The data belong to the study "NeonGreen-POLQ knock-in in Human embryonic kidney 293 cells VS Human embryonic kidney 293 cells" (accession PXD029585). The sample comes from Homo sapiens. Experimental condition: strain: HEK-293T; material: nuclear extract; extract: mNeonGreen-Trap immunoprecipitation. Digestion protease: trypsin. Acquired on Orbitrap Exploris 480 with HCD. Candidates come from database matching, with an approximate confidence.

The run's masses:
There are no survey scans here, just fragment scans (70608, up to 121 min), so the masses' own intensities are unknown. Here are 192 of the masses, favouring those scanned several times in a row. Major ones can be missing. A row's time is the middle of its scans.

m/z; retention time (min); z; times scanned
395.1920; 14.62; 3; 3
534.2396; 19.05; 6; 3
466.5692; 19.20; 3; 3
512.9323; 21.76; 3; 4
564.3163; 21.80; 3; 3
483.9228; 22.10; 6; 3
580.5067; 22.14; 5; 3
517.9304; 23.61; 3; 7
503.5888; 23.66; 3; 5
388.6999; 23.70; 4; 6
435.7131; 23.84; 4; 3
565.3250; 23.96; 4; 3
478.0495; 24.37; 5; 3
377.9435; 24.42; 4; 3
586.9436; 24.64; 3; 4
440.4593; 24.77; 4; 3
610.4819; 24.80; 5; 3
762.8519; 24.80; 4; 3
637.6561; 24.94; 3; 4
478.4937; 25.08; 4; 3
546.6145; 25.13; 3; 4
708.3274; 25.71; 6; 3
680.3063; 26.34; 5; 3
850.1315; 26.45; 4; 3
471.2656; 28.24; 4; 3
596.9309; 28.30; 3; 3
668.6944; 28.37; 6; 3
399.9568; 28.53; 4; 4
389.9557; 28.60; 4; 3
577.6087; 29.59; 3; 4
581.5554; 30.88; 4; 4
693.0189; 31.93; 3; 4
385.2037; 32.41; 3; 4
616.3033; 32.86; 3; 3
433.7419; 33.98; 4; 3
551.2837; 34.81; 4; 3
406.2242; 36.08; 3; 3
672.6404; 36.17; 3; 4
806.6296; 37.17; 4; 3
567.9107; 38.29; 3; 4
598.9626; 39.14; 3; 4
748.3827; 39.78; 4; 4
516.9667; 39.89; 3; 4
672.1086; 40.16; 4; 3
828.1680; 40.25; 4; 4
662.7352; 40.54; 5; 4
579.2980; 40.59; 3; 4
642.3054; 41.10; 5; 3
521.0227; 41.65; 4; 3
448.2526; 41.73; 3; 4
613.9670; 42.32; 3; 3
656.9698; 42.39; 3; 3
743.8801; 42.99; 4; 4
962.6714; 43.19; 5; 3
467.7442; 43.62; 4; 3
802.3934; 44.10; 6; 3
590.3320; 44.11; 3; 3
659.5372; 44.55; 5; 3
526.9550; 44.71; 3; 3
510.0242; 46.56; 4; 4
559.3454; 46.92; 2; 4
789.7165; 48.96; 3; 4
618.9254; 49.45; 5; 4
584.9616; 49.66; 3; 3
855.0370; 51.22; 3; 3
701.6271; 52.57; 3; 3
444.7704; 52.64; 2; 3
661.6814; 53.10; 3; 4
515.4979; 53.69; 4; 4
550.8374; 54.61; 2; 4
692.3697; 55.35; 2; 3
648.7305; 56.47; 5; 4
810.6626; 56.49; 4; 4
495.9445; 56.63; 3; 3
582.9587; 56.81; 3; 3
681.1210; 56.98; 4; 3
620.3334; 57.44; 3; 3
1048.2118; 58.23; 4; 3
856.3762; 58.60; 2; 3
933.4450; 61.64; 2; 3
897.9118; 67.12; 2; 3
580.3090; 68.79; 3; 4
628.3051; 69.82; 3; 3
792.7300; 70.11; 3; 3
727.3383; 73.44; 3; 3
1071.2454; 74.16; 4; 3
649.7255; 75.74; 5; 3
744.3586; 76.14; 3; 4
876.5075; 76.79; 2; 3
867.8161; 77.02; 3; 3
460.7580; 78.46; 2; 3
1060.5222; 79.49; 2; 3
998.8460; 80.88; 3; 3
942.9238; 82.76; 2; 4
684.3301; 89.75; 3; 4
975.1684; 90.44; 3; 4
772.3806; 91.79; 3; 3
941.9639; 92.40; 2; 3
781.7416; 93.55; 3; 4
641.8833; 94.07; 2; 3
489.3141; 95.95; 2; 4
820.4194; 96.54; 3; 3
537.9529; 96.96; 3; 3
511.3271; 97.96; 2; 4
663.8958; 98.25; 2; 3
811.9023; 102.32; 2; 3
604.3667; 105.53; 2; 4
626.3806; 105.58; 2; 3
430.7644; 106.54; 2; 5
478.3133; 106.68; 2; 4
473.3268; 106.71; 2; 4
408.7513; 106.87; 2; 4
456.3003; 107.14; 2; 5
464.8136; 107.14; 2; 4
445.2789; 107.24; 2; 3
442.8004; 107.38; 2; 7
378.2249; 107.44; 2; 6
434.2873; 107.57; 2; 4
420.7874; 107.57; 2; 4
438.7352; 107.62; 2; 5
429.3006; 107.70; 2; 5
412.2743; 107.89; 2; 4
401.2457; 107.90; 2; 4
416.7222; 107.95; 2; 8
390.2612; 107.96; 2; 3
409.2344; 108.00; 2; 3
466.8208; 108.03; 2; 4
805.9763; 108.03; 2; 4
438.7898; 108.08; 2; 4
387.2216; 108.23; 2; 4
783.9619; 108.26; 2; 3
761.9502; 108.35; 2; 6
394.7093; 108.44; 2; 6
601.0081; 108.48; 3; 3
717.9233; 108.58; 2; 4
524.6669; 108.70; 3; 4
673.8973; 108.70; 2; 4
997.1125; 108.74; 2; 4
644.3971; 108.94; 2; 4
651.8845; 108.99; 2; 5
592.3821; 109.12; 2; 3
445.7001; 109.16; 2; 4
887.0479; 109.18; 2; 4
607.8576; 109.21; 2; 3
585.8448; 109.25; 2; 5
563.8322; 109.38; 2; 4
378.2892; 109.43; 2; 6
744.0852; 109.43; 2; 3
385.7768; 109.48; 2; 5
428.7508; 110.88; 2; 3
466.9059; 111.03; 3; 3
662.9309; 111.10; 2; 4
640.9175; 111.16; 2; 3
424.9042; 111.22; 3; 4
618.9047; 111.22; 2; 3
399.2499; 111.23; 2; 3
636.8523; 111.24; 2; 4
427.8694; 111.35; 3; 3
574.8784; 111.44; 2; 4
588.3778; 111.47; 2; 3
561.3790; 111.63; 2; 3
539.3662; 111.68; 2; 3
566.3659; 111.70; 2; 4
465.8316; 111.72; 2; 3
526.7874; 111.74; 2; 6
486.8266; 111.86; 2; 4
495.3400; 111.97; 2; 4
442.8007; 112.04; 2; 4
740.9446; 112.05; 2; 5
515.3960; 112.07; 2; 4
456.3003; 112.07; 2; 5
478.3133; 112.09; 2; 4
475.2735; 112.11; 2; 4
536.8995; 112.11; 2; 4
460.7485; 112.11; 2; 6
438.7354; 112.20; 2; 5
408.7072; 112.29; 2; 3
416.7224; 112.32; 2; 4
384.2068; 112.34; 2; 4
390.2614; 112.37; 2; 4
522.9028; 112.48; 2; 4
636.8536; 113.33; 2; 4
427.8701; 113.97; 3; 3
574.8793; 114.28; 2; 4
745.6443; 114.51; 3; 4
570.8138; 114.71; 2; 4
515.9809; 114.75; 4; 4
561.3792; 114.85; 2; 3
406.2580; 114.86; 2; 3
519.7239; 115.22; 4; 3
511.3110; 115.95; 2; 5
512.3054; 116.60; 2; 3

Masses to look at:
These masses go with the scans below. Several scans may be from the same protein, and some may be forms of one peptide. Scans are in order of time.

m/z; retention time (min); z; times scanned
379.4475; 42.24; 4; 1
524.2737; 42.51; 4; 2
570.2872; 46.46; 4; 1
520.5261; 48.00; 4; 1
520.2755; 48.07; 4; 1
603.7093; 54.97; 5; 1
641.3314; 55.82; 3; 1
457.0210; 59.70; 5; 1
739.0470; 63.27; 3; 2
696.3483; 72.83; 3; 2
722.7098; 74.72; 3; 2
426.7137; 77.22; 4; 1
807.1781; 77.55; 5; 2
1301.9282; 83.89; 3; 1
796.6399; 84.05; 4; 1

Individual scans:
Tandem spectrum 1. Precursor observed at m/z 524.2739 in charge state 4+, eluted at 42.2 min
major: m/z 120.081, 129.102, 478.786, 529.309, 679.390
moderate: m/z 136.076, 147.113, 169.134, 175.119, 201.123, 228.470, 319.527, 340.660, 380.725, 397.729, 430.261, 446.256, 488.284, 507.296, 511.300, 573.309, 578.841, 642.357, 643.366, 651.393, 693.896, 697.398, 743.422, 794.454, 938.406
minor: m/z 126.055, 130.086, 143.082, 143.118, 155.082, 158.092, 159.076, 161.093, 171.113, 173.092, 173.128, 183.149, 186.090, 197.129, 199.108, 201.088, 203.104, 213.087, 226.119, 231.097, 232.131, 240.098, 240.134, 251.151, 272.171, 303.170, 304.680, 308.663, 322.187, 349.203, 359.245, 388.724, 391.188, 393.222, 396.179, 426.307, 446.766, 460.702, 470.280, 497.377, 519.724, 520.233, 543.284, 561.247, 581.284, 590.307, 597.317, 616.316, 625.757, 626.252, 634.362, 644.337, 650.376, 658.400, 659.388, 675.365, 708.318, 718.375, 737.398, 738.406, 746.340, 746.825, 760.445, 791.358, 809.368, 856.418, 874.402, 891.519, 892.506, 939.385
Hits:
#1 AERM[Oxidation]GFTEVTPVTGASLRR (prob. 99%)
From: Double-stranded RNA-specific adenosine deaminase (ADAR, P55265)
Marked peaks: 120.081 [Imm-F], 158.092 [y1-NH3], 173.092 [a2], 175.119 [y1], 201.088 [b2], 319.527 [y9³⁺], 380.725 [y7²⁺], 396.179 [b7-H2O²⁺], 430.261 [y8²⁺], 460.702 [b8-H2O²⁺], 470.280 [y9-NH3²⁺], 478.786 [y9²⁺], 529.309 [y10²⁺], 561.247 [b5], 578.841 [y11²⁺], 634.362 [y12-H2O²⁺], 643.366 [y12²⁺], 659.388 [y6], 693.896 [y13²⁺], 708.318 [b6], 743.422 [y7-NH3], 760.445 [y7], 791.358 [b7-H2O], 809.368 [b7], 874.402 [b8-CH4SO], 938.406 [b8]

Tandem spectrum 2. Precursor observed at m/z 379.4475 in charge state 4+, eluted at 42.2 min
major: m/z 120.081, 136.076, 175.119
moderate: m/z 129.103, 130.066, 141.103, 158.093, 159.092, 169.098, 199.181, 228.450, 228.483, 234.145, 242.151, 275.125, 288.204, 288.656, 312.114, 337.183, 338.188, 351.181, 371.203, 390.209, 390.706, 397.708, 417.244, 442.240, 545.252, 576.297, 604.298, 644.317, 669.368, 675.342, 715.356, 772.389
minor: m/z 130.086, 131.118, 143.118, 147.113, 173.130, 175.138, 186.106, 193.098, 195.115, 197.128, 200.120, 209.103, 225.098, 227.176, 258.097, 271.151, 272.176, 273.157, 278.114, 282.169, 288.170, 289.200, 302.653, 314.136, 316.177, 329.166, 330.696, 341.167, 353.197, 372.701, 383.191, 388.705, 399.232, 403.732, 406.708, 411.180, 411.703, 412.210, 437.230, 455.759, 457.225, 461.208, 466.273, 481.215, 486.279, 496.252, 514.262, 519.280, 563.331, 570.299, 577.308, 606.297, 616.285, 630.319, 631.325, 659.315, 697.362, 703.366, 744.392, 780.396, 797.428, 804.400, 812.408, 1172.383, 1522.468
Hits:
#1 VGGRWFPAVCAHSK (prob. 99%)
From: Double-stranded RNA-specific adenosine deaminase (ADAR, P55265)
Marked peaks: 120.081 [Imm-F], 129.103 [a2], 130.086 [y1-NH3], 147.113 [y1], 159.092 [Imm-W], 186.106 [y3²⁺], 234.145 [y2], 271.151 [internal-GGR], 312.114 [internal-CAH], 353.197 [b4-NH3], 371.203 [y3], 406.708 [y8²⁺], 411.180 [internal-VCAH], 442.240 [y4], 545.252 [y5], 644.317 [y6], 703.366 [b6], 715.356 [y7], 812.408 [y8]

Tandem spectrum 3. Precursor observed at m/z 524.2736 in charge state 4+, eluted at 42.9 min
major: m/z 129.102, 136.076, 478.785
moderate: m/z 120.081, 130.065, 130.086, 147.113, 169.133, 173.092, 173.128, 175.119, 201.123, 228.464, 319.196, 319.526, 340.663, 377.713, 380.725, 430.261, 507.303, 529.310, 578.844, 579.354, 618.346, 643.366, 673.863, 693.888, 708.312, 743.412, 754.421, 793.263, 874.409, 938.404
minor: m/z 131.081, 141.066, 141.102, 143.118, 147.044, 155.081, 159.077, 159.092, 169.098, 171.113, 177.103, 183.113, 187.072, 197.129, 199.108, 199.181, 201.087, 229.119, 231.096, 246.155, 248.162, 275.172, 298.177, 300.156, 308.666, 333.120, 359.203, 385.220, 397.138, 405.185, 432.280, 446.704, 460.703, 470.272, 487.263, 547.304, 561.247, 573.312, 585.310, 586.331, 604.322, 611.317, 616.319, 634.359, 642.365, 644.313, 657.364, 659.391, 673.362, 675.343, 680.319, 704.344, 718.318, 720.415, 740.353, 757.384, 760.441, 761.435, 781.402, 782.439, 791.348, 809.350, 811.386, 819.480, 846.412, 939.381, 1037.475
The same precursor as scan 1. The peaks in common include that scan's y7²⁺, y8²⁺, y9²⁺, y9³⁺, y10²⁺, y11²⁺, y12²⁺ and y13²⁺.
Hits:
#1 AERM[Oxidation]GFTEVTPVTGASLRR (prob. 99%)
From: Double-stranded RNA-specific adenosine deaminase (ADAR, P55265)
Marked peaks: 120.081 [Imm-F], 173.092 [a2], 175.119 [y1], 201.087 [b2], 298.177 [internal-VTP], 319.526 [y9³⁺], 380.725 [y7²⁺], 405.185 [b7²⁺], 430.261 [y8²⁺], 460.703 [b8-H2O²⁺], 470.272 [y9-NH3²⁺], 478.785 [y9²⁺], 529.310 [y10²⁺], 561.247 [b5], 578.844 [y11²⁺], 634.359 [y12-H2O²⁺], 642.365 [y6-NH3], 643.366 [y12²⁺], 644.313 [b6-CH4SO], 659.391 [y6], 680.319 [a6], 693.888 [y13²⁺], 708.312 [b6], 743.412 [y7-NH3], 760.441 [y7], 791.348 [b7-H2O], 874.409 [b8-CH4SO], 938.404 [b8], 1037.475 [b9]

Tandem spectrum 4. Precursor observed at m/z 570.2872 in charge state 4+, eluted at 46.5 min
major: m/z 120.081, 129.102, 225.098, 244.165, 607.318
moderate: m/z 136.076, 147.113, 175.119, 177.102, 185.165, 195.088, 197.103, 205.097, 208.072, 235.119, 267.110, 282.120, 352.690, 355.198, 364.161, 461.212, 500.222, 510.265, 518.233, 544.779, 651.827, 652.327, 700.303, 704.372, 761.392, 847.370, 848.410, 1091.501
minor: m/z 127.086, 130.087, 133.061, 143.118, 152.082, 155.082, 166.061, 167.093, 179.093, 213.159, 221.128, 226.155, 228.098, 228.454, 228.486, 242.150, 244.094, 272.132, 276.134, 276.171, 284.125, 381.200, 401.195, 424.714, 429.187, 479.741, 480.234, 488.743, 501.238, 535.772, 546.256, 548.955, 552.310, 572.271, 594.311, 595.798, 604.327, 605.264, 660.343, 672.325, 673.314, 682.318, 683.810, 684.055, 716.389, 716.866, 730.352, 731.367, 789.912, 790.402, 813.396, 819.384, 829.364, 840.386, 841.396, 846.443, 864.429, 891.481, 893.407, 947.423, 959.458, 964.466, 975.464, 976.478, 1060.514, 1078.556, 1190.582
Hits:
#1 SHGFAAEFKLVDQSGPPHEPK (prob. 99%)
From: Double-stranded RNA-specific adenosine deaminase (ADAR, P55265)
Marked peaks: 120.081 [Imm-F], 127.086 [internal-GP-CO], 129.102 [y1-H2O], 130.087 [y1-NH3], 147.113 [y1], 155.082 [internal-GP], 167.093 [internal-HG-CO], 177.102 [internal-GF-CO], 185.165 [internal-LV-CO], 195.088 [internal-HG], 197.103 [a2], 205.097 [internal-GF], 213.159 [internal-LV], 225.098 [b2], 226.155 [y2-H2O], 235.119 [internal-PH], 244.094 [internal-DQ], 244.165 [y2], 267.110 [internal-HE], 276.134 [internal-GFA], 276.171 [internal-FK], 282.120 [b3], 352.690 [y6²⁺], 355.198 [y3-H2O], 364.161 [internal-PHE], 381.200 [y7²⁺], 401.195 [a4], 424.714 [y8²⁺], 429.187 [b4], 461.212 [internal-PPHE], 479.741 [y9-H2O²⁺], 480.234 [y9-NH3²⁺], 488.743 [y9²⁺], 500.222 [b5], 510.265 [y4], 535.772 [b10-H2O²⁺], 544.779 [b10²⁺], 546.256 [y10²⁺], 594.311 [b11²⁺], 595.798 [y11²⁺], 607.318 [y5], 651.827 [b12²⁺], 652.327 [y12²⁺], 700.303 [b7], 704.372 [y6], 716.389 [y13²⁺], 761.392 [y7], 789.912 [y14²⁺], 829.364 [b8-H2O], 847.370 [b8], 848.410 [y8], 959.458 [y9-NH3], 975.464 [b9], 976.478 [y9], 1091.501 [y10], 1190.582 [y11]

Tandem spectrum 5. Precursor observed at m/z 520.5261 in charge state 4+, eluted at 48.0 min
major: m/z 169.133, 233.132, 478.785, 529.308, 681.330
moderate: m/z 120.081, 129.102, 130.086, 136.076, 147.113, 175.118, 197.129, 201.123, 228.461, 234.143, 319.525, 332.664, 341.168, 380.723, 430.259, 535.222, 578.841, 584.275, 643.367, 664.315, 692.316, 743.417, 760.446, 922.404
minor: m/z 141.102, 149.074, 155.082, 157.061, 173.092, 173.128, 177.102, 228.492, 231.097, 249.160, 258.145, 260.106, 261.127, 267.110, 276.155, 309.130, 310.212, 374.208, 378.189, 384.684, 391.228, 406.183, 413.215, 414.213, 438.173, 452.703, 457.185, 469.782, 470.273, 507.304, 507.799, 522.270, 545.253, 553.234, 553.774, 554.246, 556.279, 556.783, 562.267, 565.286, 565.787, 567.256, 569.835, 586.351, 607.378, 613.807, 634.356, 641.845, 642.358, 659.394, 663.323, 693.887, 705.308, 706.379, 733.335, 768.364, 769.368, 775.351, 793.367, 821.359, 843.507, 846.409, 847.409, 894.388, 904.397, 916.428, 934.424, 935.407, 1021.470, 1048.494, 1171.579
Hits:
#1 AERMGFTEVTPVTGASLRR via the M+1 peak (prob. 99%)
From: Double-stranded RNA-specific adenosine deaminase (ADAR, P55265)
Marked peaks: 120.081 [Imm-F], 173.092 [a2], 175.118 [y1], 258.145 [internal-VTG], 319.525 [y9³⁺], 380.723 [y7²⁺], 430.259 [y8²⁺], 452.703 [b8-H2O²⁺], 469.782 [y9-H2O²⁺], 470.273 [y9-NH3²⁺], 478.785 [y9²⁺], 529.308 [y10²⁺], 545.253 [b5], 569.835 [y11-H2O²⁺], 578.841 [y11²⁺], 634.356 [y12-H2O²⁺], 643.367 [y12²⁺], 659.394 [y6], 692.316 [b6], 693.887 [y13²⁺], 743.417 [y7-NH3], 760.446 [y7], 775.351 [b7-H2O], 793.367 [b7], 904.397 [b8-H2O], 922.404 [b8], 1021.470 [b9]

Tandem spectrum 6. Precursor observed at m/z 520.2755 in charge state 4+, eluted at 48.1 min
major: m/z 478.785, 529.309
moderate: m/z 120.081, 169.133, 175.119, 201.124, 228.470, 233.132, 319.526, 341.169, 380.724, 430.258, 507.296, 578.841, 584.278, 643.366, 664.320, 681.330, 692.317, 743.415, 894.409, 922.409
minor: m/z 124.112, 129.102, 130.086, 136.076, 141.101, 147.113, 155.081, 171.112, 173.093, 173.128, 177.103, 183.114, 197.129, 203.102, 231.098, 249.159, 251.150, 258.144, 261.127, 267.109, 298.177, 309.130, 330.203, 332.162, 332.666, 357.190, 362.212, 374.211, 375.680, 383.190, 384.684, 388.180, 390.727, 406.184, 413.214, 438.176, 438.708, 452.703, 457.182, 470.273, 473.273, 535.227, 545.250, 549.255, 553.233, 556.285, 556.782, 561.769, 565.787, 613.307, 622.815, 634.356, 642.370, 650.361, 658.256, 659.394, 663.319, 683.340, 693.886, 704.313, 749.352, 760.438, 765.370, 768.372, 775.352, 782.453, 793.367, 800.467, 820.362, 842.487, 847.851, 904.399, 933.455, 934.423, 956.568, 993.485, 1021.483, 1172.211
Relative to scan 3, this peptide measures about 15.99 Da lighter. Recurring here: scan 3's y7²⁺, y8²⁺, y9²⁺, y9³⁺, y10²⁺, y11²⁺, y12²⁺ and y13²⁺. Shifted by that mass: that scan's b5 to 545.250, b6 to 692.317, b8 to 922.409, b9 to 1021.483.
Hits:
#1 AERMGFTEVTPVTGASLRR (prob. 99%)
From: Double-stranded RNA-specific adenosine deaminase (ADAR, P55265)
Marked peaks: 120.081 [Imm-F], 169.133 [internal-PV-CO], 173.093 [a2], 173.128 [internal-VT-CO], 175.119 [y1], 183.114 [internal-VT-H2O], 197.129 [internal-PV], 201.124 [internal-VT], 203.102 [internal-TE-CO], 231.098 [internal-TE], 258.144 [internal-VTG], 298.177 [internal-VTP], 319.526 [y9³⁺], 330.203 [y6²⁺], 357.190 [b3], 380.724 [y7²⁺], 388.180 [b7-H2O²⁺], 430.258 [y8²⁺], 452.703 [b8-H2O²⁺], 470.273 [y9-NH3²⁺], 478.785 [y9²⁺], 529.309 [y10²⁺], 545.250 [b5], 561.769 [b10²⁺], 578.841 [y11²⁺], 634.356 [y12-H2O²⁺], 642.370 [y6-NH3], 643.366 [y12²⁺], 659.394 [y6], 664.320 [a6], 692.317 [b6], 693.886 [y13²⁺], 743.415 [y7-NH3], 760.438 [y7], 765.370 [b15-H2O²⁺], 775.352 [b7-H2O], 793.367 [b7], 842.487 [y8-NH3], 894.409 [a8], 904.399 [b8-H2O], 922.409 [b8], 956.568 [y9], 993.485 [a9], 1021.483 [b9]

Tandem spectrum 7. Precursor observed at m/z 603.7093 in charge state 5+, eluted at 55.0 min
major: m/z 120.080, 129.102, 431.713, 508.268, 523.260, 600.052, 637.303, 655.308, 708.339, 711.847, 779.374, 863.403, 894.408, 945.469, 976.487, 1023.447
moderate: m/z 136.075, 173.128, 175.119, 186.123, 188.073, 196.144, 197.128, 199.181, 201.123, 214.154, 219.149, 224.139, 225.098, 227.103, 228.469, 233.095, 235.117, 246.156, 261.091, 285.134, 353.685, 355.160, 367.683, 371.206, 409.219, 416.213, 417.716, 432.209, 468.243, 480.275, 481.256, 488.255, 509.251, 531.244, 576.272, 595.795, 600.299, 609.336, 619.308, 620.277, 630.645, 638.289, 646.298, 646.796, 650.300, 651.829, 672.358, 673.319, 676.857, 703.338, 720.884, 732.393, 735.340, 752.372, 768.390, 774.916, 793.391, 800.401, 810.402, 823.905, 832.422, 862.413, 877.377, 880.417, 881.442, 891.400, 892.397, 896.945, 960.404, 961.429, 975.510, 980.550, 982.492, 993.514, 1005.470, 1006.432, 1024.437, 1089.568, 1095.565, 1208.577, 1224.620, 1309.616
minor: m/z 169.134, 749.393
Compared with scan 4, the neutral mass is about 736.39 Da heavier. Shared peaks include scan 4's b2 and b12²⁺. Shifted by that mass, divided by the ion's charge: that scan's y2 to 980.550 (y8 here), y6²⁺ to 720.884 (y12²⁺ here), y7²⁺ to 749.393 (y13²⁺ here).
Hits:
#1 SHGFAAEFKLVDQSGPPHEPKFVYQAK (prob. 90%)
From: Double-stranded RNA-specific adenosine deaminase (ADAR, P55265)
Marked peaks: 120.080 [Imm-F], 129.102 [y1-H2O], 136.075 [Imm-Y], 201.123 [y2-NH3], 225.098 [b2], 600.299 [prec-NH3⁵⁺], 651.829 [b12²⁺], 672.358 [y11²⁺], 720.884 [y12²⁺], 749.393 [y13²⁺], 779.374 [b15-NH3²⁺], 976.487 [y26³⁺], 980.550 [y8]
Further peaks fit a co-eluting peptide: QLFHPEQLITGKEDAANNYAR, 4+, precursor 604.56. Ions: 175.119 [y1], 246.156 [y2], 409.219 [y3], 523.260 [y4], 637.303 [y5], 708.339 [y6], 752.372 [b6], 894.408 [y8], 993.514 [b8], 1023.447 [y9], 1309.616 [y12]

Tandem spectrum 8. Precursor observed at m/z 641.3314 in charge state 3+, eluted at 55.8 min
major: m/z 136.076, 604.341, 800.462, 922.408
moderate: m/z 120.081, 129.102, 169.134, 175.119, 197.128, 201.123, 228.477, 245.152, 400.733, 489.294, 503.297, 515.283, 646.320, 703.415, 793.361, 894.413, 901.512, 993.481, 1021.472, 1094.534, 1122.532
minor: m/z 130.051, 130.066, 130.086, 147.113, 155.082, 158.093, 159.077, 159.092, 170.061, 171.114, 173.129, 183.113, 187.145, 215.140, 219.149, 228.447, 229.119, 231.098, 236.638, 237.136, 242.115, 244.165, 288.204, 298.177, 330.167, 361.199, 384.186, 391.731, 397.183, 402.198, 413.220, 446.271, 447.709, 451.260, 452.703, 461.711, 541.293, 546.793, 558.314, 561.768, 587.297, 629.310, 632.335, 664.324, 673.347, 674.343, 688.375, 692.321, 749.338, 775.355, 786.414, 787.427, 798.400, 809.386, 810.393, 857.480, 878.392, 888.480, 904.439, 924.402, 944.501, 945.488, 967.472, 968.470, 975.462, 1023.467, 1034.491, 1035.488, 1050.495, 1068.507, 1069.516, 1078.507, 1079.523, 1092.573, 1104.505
Against scan 6, this peptide measures about 156.10 Da lighter. The peaks in common include scan 6's b6, b7, b8, b9, b10²⁺ and y1. Moved by the same mass, divided by the ion's charge: scan 6's y6 to 503.297 (y5 here), y7 to 604.341 (y6 here), y9 to 800.462 (y8 here), y9²⁺ to 400.733 (y8²⁺ here), y10²⁺ to 451.260 (y9²⁺ here).
Hits:
#1 AERMGFTEVTPVTGASLR (prob. 99%)
From: Double-stranded RNA-specific adenosine deaminase (ADAR, P55265)
Marked peaks: 120.081 [Imm-F], 158.093 [y1-NH3], 159.077 [internal-TG], 169.134 [internal-PV-CO], 173.129 [internal-VT-CO], 175.119 [y1], 183.113 [internal-VT-H2O], 197.128 [internal-PV], 201.123 [internal-VT], 229.119 [internal-EV], 231.098 [internal-TE], 288.204 [y2], 298.177 [internal-VTP], 330.167 [internal-TEV], 391.731 [y8-H2O²⁺], 397.183 [b7²⁺], 400.733 [y8²⁺], 446.271 [y4], 451.260 [y9²⁺], 452.703 [b8-H2O²⁺], 461.711 [b8²⁺], 503.297 [y5], 561.768 [b10²⁺], 604.341 [y6], 664.324 [a6], 692.321 [b6], 703.415 [y7], 775.355 [b7-H2O], 793.361 [b7], 800.462 [y8], 809.386 [b16-NH3²⁺], 894.413 [a8], 901.512 [y9], 922.408 [b8], 993.481 [a9], 1021.472 [b9], 1094.534 [a10], 1104.505 [b10-H2O], 1122.532 [b10]

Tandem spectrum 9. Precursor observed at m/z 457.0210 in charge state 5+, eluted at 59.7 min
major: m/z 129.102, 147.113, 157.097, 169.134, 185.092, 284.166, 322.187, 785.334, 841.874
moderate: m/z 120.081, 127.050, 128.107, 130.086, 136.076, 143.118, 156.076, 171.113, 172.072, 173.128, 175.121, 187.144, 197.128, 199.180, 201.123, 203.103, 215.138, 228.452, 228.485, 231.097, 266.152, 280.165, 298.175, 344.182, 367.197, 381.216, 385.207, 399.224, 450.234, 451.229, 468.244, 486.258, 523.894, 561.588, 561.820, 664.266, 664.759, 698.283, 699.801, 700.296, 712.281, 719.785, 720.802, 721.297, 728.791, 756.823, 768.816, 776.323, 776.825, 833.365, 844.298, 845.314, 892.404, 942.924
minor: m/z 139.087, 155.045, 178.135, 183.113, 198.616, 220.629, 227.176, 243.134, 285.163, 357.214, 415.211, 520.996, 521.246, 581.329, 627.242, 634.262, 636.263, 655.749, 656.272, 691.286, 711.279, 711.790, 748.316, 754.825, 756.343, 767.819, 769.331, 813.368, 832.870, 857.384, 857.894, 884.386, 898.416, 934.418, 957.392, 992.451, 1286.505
Hits:
#1 SPVTTLLECM[Oxidation]HKLGNSCEFR (prob. 98%)
From: Double-stranded RNA-specific adenosine deaminase (ADAR, P55265)
Marked peaks: 120.081 [Imm-F], 157.097 [a2], 175.121 [y1], 185.092 [b2], 266.152 [b3-H2O], 280.165 [internal-PVT-H2O], 284.166 [b3], 298.175 [internal-PVT], 322.187 [y2], 357.214 [a4], 367.197 [b4-H2O], 385.207 [b4], 399.224 [internal-PVTT], 451.229 [y3], 468.244 [b5-H2O], 486.258 [b5], 523.894 [y13³⁺], 561.588 [y14³⁺], 581.329 [b6-H2O], 720.802 [y12²⁺], 721.297 [y12²⁺ isotope], 776.323 [y13-H2O²⁺], 776.825 [y13-NH3²⁺], 785.334 [y13²⁺], 832.870 [y14-H2O²⁺], 833.365 [y14-NH3²⁺], 841.874 [y14²⁺], 898.416 [y15²⁺]

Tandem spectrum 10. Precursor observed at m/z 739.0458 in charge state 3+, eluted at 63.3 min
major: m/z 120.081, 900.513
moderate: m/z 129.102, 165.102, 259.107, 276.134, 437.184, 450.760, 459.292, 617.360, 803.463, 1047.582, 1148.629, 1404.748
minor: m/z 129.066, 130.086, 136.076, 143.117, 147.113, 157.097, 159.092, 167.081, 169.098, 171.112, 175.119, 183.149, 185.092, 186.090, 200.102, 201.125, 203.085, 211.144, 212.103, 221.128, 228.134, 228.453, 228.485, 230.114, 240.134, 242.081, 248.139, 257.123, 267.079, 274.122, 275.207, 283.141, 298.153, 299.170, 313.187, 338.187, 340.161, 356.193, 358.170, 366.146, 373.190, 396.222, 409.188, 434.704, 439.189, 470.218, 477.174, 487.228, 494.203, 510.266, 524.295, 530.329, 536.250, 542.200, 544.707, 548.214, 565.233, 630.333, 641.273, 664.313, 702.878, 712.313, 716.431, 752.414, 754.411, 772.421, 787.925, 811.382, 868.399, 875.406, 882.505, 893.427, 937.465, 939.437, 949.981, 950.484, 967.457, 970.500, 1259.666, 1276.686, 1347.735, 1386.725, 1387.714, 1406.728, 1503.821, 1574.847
Hits:
#1 FQYCVAVGAQTFPSVSAPSKK (prob. 99%)
From: Double-stranded RNA-specific adenosine deaminase (ADAR, P55265)
Marked peaks: 120.081 [Imm-F], 129.066 [internal-GA], 129.102 [y1-H2O], 130.086 [y1-NH3], 136.076 [Imm-Y], 143.117 [internal-VA-CO], 147.113 [y1], 157.097 [internal-VG], 167.081 [internal-PS-H2O], 169.098 [internal-AP], 171.112 [internal-VA], 185.092 [internal-PS], 200.102 [internal-AQ], 203.085 [internal-CV], 212.103 [internal-QT-H2O], 228.134 [internal-AVG], 230.114 [internal-QT], 248.139 [a2], 257.123 [internal-GAQ], 259.107 [b2-NH3], 267.079 [internal-YC], 274.122 [internal-CVA], 275.207 [y2], 276.134 [b2], 299.170 [internal-AVGA], 313.187 [internal-PSK], 356.193 [internal-VGAQ], 358.170 [internal-GAQT], 366.146 [internal-YCV], 373.190 [internal-CVAV], 437.184 [internal-YCVA], 450.760 [y9²⁺], 459.292 [y4], 494.203 [internal-QYCV], 524.295 [y10²⁺], 530.329 [y5], 542.200 [b4], 617.360 [y6], 630.333 [y12-NH3²⁺], 641.273 [b5], 702.878 [y14²⁺], 712.313 [b6], 716.431 [y7], 752.414 [y15²⁺], 787.925 [y16²⁺], 803.463 [y8], 811.382 [b7], 868.399 [b8], 882.505 [y9-H2O], 900.513 [y9], 939.437 [b9], 970.500 [y19²⁺], 1047.582 [y10], 1148.629 [y11], 1259.666 [y12-NH3], 1276.686 [y12], 1347.735 [y13], 1386.725 [y14-H2O], 1387.714 [y14-NH3], 1404.748 [y14], 1503.821 [y15], 1574.847 [y16]

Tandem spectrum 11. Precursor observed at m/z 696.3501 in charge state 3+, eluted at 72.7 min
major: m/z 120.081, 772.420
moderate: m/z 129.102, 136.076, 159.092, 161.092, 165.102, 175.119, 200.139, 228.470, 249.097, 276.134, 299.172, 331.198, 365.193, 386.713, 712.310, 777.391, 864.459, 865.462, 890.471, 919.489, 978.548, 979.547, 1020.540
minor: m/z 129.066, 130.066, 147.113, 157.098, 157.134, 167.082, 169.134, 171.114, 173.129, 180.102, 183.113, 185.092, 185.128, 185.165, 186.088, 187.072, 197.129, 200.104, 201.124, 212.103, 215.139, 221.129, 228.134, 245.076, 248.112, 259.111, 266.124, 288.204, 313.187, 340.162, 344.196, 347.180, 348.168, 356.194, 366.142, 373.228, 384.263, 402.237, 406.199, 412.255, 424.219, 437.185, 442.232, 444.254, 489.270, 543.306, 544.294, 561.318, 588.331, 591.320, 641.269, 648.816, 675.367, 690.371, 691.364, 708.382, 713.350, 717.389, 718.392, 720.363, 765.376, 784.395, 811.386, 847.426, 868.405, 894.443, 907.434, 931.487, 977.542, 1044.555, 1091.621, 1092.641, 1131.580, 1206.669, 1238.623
Relative to scan 10, the neutral mass is about 128.09 Da lighter. Recurring here: that scan's b2, b5, b6, b7, b8 and y1. Shifted by that mass: scan 10's y4 to 331.198 (y3 here), y5 to 402.237 (y4 here), y6 to 489.270 (y5 here), y7 to 588.331 (y6 here), y8 to 675.367 (y7 here).
Hits:
#1 FQYCVAVGAQTFPSVSAPSK (prob. 99%)
From: Double-stranded RNA-specific adenosine deaminase (ADAR, P55265)
Marked peaks: 120.081 [Imm-F], 129.102 [y1-H2O], 136.076 [Imm-Y], 147.113 [y1], 157.098 [y3-H2O²⁺], 228.134 [internal-AVG], 259.111 [b2-NH3], 276.134 [b2], 313.187 [y3-H2O], 331.198 [y3], 356.194 [internal-VGAQ], 386.713 [y8²⁺], 402.237 [y4], 437.185 [internal-YCVA], 442.232 [internal-PSVSA], 489.270 [y5], 588.331 [y6], 641.269 [b5], 675.367 [y7], 712.310 [b6], 772.420 [y8], 811.386 [b7], 868.405 [b8], 919.489 [y9], 1020.540 [y10], 1131.580 [y11-NH3]
Further peaks fit a co-eluting peptide: LANILFTQELAR, 2+, precursor 694.90. Ions: 175.119 [y1], 185.128 [b2], 299.172 [b3], 412.255 [b4], 717.389 [y6], 864.459 [y7], 977.542 [y8]

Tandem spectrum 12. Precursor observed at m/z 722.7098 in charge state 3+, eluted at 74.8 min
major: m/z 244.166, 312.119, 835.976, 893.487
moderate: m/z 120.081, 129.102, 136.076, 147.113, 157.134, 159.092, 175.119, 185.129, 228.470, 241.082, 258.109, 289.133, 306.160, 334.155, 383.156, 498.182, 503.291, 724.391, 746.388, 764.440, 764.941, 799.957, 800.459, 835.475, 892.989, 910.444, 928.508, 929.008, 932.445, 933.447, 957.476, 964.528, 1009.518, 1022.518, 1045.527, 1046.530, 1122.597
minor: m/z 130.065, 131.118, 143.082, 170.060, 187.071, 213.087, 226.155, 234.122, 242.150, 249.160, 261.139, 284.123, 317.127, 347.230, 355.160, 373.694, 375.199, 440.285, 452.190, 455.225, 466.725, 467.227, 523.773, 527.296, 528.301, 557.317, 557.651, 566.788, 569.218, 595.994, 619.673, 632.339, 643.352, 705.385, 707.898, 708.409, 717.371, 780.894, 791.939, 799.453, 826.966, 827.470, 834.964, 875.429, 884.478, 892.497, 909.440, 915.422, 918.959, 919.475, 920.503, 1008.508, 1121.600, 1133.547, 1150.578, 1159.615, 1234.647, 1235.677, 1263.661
Hits:
#1 [Gln->pyro-Glu]-QEAADAALRVLIGENEKAER (prob. 99%)
From: Double-stranded RNA-specific adenosine deaminase (ADAR, P55265)
Marked peaks: 175.119 [y1], 213.087 [a2], 241.082 [b2], 258.109 [internal-AAD], 284.123 [a3], 312.119 [b3], 355.160 [a4], 373.694 [y6²⁺], 375.199 [y3], 383.156 [b4], 455.225 [b9²⁺], 466.725 [y8²⁺], 498.182 [b5], 503.291 [y4], 569.218 [b6], 632.339 [y5], 746.388 [y6], 799.453 [y14²⁺], 834.964 [y15²⁺], 875.429 [y7], 892.497 [y16²⁺], 909.440 [b9], 915.422 [y8-NH3], 932.445 [y8], 1008.508 [b10], 1045.527 [y9], 1121.600 [b11]

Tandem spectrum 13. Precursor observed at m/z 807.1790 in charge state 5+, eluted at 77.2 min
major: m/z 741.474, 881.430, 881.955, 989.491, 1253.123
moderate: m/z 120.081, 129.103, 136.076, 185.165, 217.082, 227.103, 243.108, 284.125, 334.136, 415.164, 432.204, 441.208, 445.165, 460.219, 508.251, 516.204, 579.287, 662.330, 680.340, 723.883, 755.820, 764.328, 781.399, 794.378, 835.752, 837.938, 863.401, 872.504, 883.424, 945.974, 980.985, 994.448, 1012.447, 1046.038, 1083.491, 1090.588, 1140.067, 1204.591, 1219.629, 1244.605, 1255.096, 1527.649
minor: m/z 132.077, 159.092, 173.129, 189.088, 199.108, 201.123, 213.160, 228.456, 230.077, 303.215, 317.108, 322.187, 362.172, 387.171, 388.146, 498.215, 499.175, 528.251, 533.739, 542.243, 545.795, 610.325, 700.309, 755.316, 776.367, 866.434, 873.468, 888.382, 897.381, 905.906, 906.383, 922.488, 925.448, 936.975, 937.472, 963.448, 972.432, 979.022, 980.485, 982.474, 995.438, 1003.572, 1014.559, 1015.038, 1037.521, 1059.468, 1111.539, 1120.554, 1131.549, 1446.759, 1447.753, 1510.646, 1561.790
Hits:
#1 ALHGEATNSMASDNQPEGMISESLDNLESMMPNKVRK (prob. 99%)
From: Double-stranded RNA-specific adenosine deaminase (ADAR, P55265)
Marked peaks: 129.103 [y1-H2O], 173.129 [internal-IS-CO], 189.088 [internal-SE-CO], 199.108 [internal-PE-CO], 201.123 [internal-IS], 217.082 [internal-SE], 227.103 [internal-PE], 230.077 [internal-DN], 243.108 [internal-NQ], 284.125 [internal-PEG], 303.215 [y2], 317.108 [internal-SDN], 322.187 [b3], 388.146 [internal-ASDN], 415.164 [internal-PEGM], 432.204 [b9-H2O²⁺], 441.208 [b9²⁺], 445.165 [internal-SDNQ], 498.215 [b10-NH3²⁺], 508.251 [b5], 528.251 [internal-PEGMI], 533.739 [b11-NH3²⁺], 542.243 [b11²⁺], 545.795 [y9²⁺], 579.287 [b6], 610.325 [y10²⁺], 662.330 [b7-H2O], 680.340 [b7], 700.309 [b14²⁺], 723.883 [y12²⁺], 741.474 [y6], 755.316 [b15-H2O²⁺], 755.820 [b15-NH3²⁺], 764.328 [b15²⁺], 776.367 [b8-H2O], 781.399 [y13²⁺], 794.378 [b8], 835.752 [y22³⁺], 837.938 [y14²⁺], 863.401 [b9-H2O], 872.504 [y7], 897.381 [b18-NH3²⁺], 936.975 [y16-H2O²⁺], 937.472 [y16-NH3²⁺], 945.974 [y16²⁺], 980.485 [y17-H2O²⁺], 980.985 [y17-NH3²⁺], 989.491 [y17²⁺], 994.448 [b10-H2O], 995.438 [b10-NH3], 1003.572 [y8], 1012.447 [b10], 1037.521 [y18-NH3²⁺], 1046.038 [y18²⁺], 1083.491 [b11], 1090.588 [y9], 1111.539 [y19²⁺], 1131.549 [y20-NH3²⁺], 1140.067 [y20²⁺], 1204.591 [y21²⁺], 1219.629 [y10], 1244.605 [y22-NH3²⁺], 1253.123 [y22²⁺], 1446.759 [y12], 1447.753 [y12 isotope], 1510.646 [b15-NH3], 1527.649 [b15], 1561.790 [y13]

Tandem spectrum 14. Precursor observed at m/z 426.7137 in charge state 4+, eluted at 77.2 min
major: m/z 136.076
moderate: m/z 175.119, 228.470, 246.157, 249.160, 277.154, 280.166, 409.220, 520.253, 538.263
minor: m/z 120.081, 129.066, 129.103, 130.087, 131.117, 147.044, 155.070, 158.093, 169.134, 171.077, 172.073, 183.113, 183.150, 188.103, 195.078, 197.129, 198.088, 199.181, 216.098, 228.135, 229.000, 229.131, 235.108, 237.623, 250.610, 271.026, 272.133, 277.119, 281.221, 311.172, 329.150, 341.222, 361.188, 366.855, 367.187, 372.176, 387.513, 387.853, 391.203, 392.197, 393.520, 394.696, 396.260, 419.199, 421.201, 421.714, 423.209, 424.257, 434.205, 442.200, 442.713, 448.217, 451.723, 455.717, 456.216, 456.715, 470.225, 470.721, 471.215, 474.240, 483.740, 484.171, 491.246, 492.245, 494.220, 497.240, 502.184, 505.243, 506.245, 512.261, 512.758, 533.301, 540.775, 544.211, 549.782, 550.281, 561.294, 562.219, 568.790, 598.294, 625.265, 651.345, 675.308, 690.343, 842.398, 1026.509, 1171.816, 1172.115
Hits:
#1 YLNTNPVGGLLEYAR plus an aluminium ion in place of three protons (+23.958 Da), site not determined (prob. 90%)
From: Double-stranded RNA-specific adenosine deaminase (ADAR, P55265)
Marked peaks: 136.076 [Imm-Y], 158.093 [y1-NH3], 169.134 [internal-PV-CO], 175.119 [y1], 188.103 [internal-NT-CO], 197.129 [internal-PV], 198.088 [internal-NT-H2O], 216.098 [internal-NT], 228.135 [internal-LN], 229.131 [y2-NH3], 235.108 [internal-YA], 246.157 [y2], 249.160 [a2], 277.154 [b2], 311.172 [internal-NPV], 329.150 [y5-H2O²⁺], 391.203 [b3], 392.197 [y3-NH3], 394.696 [y6²⁺], 409.220 [y3], 423.209 [y7²⁺], 424.257 [internal-PVGGL], 442.713 [y8-H2O²⁺], 451.723 [y8²⁺], 474.240 [b4-H2O], 492.245 [b4], 540.775 [y10-H2O²⁺], 544.211 [y4-H2O], 549.782 [y10²⁺], 550.281 [y10²⁺ isotope], 562.219 [y4], 598.294 [y11-NH3²⁺], 675.308 [y5], 842.398 [b8-NH3]

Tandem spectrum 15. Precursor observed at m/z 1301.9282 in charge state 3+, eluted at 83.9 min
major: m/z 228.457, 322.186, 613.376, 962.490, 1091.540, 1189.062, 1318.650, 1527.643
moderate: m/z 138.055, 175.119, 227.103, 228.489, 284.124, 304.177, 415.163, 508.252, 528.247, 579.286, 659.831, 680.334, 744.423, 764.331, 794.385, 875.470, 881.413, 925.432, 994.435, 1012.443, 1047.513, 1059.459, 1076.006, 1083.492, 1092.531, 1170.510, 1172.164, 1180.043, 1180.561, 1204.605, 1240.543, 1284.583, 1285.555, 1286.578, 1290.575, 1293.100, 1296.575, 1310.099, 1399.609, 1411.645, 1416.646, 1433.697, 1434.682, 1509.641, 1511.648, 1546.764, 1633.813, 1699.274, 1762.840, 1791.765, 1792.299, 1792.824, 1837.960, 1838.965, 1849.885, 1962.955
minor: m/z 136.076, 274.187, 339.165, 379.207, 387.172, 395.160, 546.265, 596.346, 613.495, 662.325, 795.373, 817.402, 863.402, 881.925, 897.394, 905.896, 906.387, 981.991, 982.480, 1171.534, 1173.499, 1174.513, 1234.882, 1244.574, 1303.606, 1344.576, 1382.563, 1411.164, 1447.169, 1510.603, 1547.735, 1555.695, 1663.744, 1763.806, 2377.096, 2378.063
Compared with scan 13, the neutral mass is about 128.10 Da lighter. Shared peaks include scan 13's b5, b6, b7, b8, b10, b11, b15 and b15²⁺. Shifted by that mass: that scan's y2 to 175.119 (y1 here), y6 to 613.376 (y5 here), y7 to 744.423 (y6 here), y8 to 875.470 (y7 here), y9 to 962.490 (y8 here).
Hits:
#1 ALHGEATNSMASDNQPEGMISESLDNLESMMPNKVR (prob. 99%)
From: Double-stranded RNA-specific adenosine deaminase (ADAR, P55265)
Marked peaks: 175.119 [y1], 227.103 [internal-PE], 274.187 [y2], 284.124 [internal-PEG], 304.177 [b3-H2O], 322.186 [b3], 379.207 [b4], 415.163 [internal-PEGM], 508.252 [b5], 528.247 [internal-PEGMI], 546.265 [y9²⁺], 579.286 [b6], 596.346 [y5-NH3], 613.376 [y5], 659.831 [y11²⁺], 662.325 [b7-H2O], 680.334 [b7], 744.423 [y6], 764.331 [b15²⁺], 794.385 [b8], 817.402 [y14²⁺], 863.402 [b9-H2O], 875.470 [y7], 881.413 [b9], 881.925 [y15²⁺], 905.896 [b18²⁺], 925.432 [y16²⁺], 962.490 [y8], 981.991 [y17²⁺], 994.435 [b10-H2O], 1012.443 [b10], 1047.513 [y18²⁺], 1076.006 [y19²⁺], 1083.492 [b11], 1091.540 [y9], 1170.510 [b12], 1180.043 [y21-H2O²⁺], 1180.561 [y21-NH3²⁺], 1189.062 [y21²⁺], 1204.605 [y10], 1240.543 [y34³⁺], 1244.574 [y22-NH3²⁺], 1285.555 [b13], 1310.099 [y23²⁺], 1318.650 [y11], 1382.563 [b14-NH3], 1399.609 [b14], 1411.164 [y25²⁺], 1416.646 [y12-NH3], 1433.697 [y12], 1509.641 [b15-H2O], 1510.603 [b15-NH3], 1527.643 [b15], 1546.764 [y13], 1555.695 [y28²⁺], 1633.813 [y14], 1762.840 [y15], 1791.765 [y33²⁺], 1849.885 [y16], 1962.955 [y17], 2377.096 [y21]

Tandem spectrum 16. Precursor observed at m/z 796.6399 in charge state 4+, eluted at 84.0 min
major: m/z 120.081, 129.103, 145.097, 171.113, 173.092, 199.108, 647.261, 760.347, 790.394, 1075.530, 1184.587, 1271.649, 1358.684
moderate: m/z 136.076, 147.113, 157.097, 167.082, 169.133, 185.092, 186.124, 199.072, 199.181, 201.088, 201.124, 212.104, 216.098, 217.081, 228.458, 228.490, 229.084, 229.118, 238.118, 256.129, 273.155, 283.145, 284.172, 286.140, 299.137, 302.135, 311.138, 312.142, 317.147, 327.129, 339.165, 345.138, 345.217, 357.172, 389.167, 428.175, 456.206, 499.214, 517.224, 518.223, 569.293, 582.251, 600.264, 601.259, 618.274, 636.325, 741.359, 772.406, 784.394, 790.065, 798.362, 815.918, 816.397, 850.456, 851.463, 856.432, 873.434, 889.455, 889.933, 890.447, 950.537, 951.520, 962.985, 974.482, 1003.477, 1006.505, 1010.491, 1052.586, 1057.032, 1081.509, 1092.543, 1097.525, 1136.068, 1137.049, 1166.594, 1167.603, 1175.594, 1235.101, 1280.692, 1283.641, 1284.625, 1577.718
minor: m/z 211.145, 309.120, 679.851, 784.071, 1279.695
Hits:
#1 TAESQTPTPSATSFFSGKSPVTTLLECMHK (prob. 99%)
From: Double-stranded RNA-specific adenosine deaminase (ADAR, P55265)
Marked peaks: 120.081 [Imm-F], 129.103 [y1-H2O], 145.097 [a2], 147.113 [y1], 157.097 [internal-PS-CO], 167.082 [internal-PS-H2O], 171.113 [internal-TP-CO], 173.092 [b2], 185.092 [internal-PS], 186.124 [internal-GK], 199.072 [internal-ES-H2O], 199.108 [internal-TP], 201.088 [internal-AE], 201.124 [internal-VT], 216.098 [internal-SQ], 217.081 [internal-ES], 238.118 [internal-PSA-H2O], 256.129 [internal-PSA], 273.155 [internal-SGK], 284.172 [y2], 286.140 [internal-TPS], 299.137 [internal-SQT-H2O], 302.135 [b3], 317.147 [internal-SQT], 389.167 [b4], 499.214 [b5-H2O], 517.224 [b5], 518.223 [y4], 600.264 [b6-H2O], 618.274 [b6], 636.325 [y11²⁺], 647.261 [y5], 679.851 [y12²⁺], 760.347 [y6], 772.406 [y14²⁺], 790.065 [y22³⁺], 790.394 [y22³⁺ isotope], 798.362 [b8-H2O], 815.918 [y15²⁺], 873.434 [y7], 889.455 [y16²⁺], 962.985 [y17²⁺], 974.482 [y8], 1006.505 [y18²⁺], 1057.032 [y19²⁺], 1075.530 [y9], 1092.543 [y20²⁺], 1136.068 [y21²⁺], 1175.594 [y22-H2O²⁺], 1184.587 [y22²⁺], 1235.101 [y23²⁺], 1271.649 [y11], 1283.641 [y24²⁺], 1358.684 [y12]

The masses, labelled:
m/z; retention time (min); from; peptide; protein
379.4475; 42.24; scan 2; VGGRWFPAVCAHSK; ADAR
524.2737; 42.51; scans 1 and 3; AERM[Oxidation]GFTEVTPVTGASLRR; ADAR
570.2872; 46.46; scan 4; SHGFAAEFKLVDQSGPPHEPK; ADAR
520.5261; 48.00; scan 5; AERMGFTEVTPVTGASLRR via the M+1 peak; ADAR
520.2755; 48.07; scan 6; AERMGFTEVTPVTGASLRR; ADAR
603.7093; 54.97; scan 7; SHGFAAEFKLVDQSGPPHEPKFVYQAK; ADAR
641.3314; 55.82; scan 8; AERMGFTEVTPVTGASLR; ADAR
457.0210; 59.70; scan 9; SPVTTLLECM[Oxidation]HKLGNSCEFR; ADAR
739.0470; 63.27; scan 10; FQYCVAVGAQTFPSVSAPSKK; ADAR
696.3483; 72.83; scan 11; FQYCVAVGAQTFPSVSAPSK; ADAR
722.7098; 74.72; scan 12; [Gln->pyro-Glu]-QEAADAALRVLIGENEKAER; ADAR
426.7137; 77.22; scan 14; YLNTNPVGGLLEYAR + an aluminium ion in place of three protons (+23.958 Da) (site open); ADAR
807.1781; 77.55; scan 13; ALHGEATNSMASDNQPEGMISESLDNLESMMPNKVRK; ADAR
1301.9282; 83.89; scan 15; ALHGEATNSMASDNQPEGMISESLDNLESMMPNKVR; ADAR
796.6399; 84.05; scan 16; TAESQTPTPSATSFFSGKSPVTTLLECMHK; ADAR

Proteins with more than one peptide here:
- Scans 1, 2, 3, 4, 5, 6, 7, 8, 9, 10, 11, 12, 13, 14, 15 and 16: 13 peptides of Double-stranded RNA-specific adenosine deaminase (ADAR, P55265). These scans cover residues 596-633, 646-666, 679-715, 722-777 and 782-817 of its 1226 residues.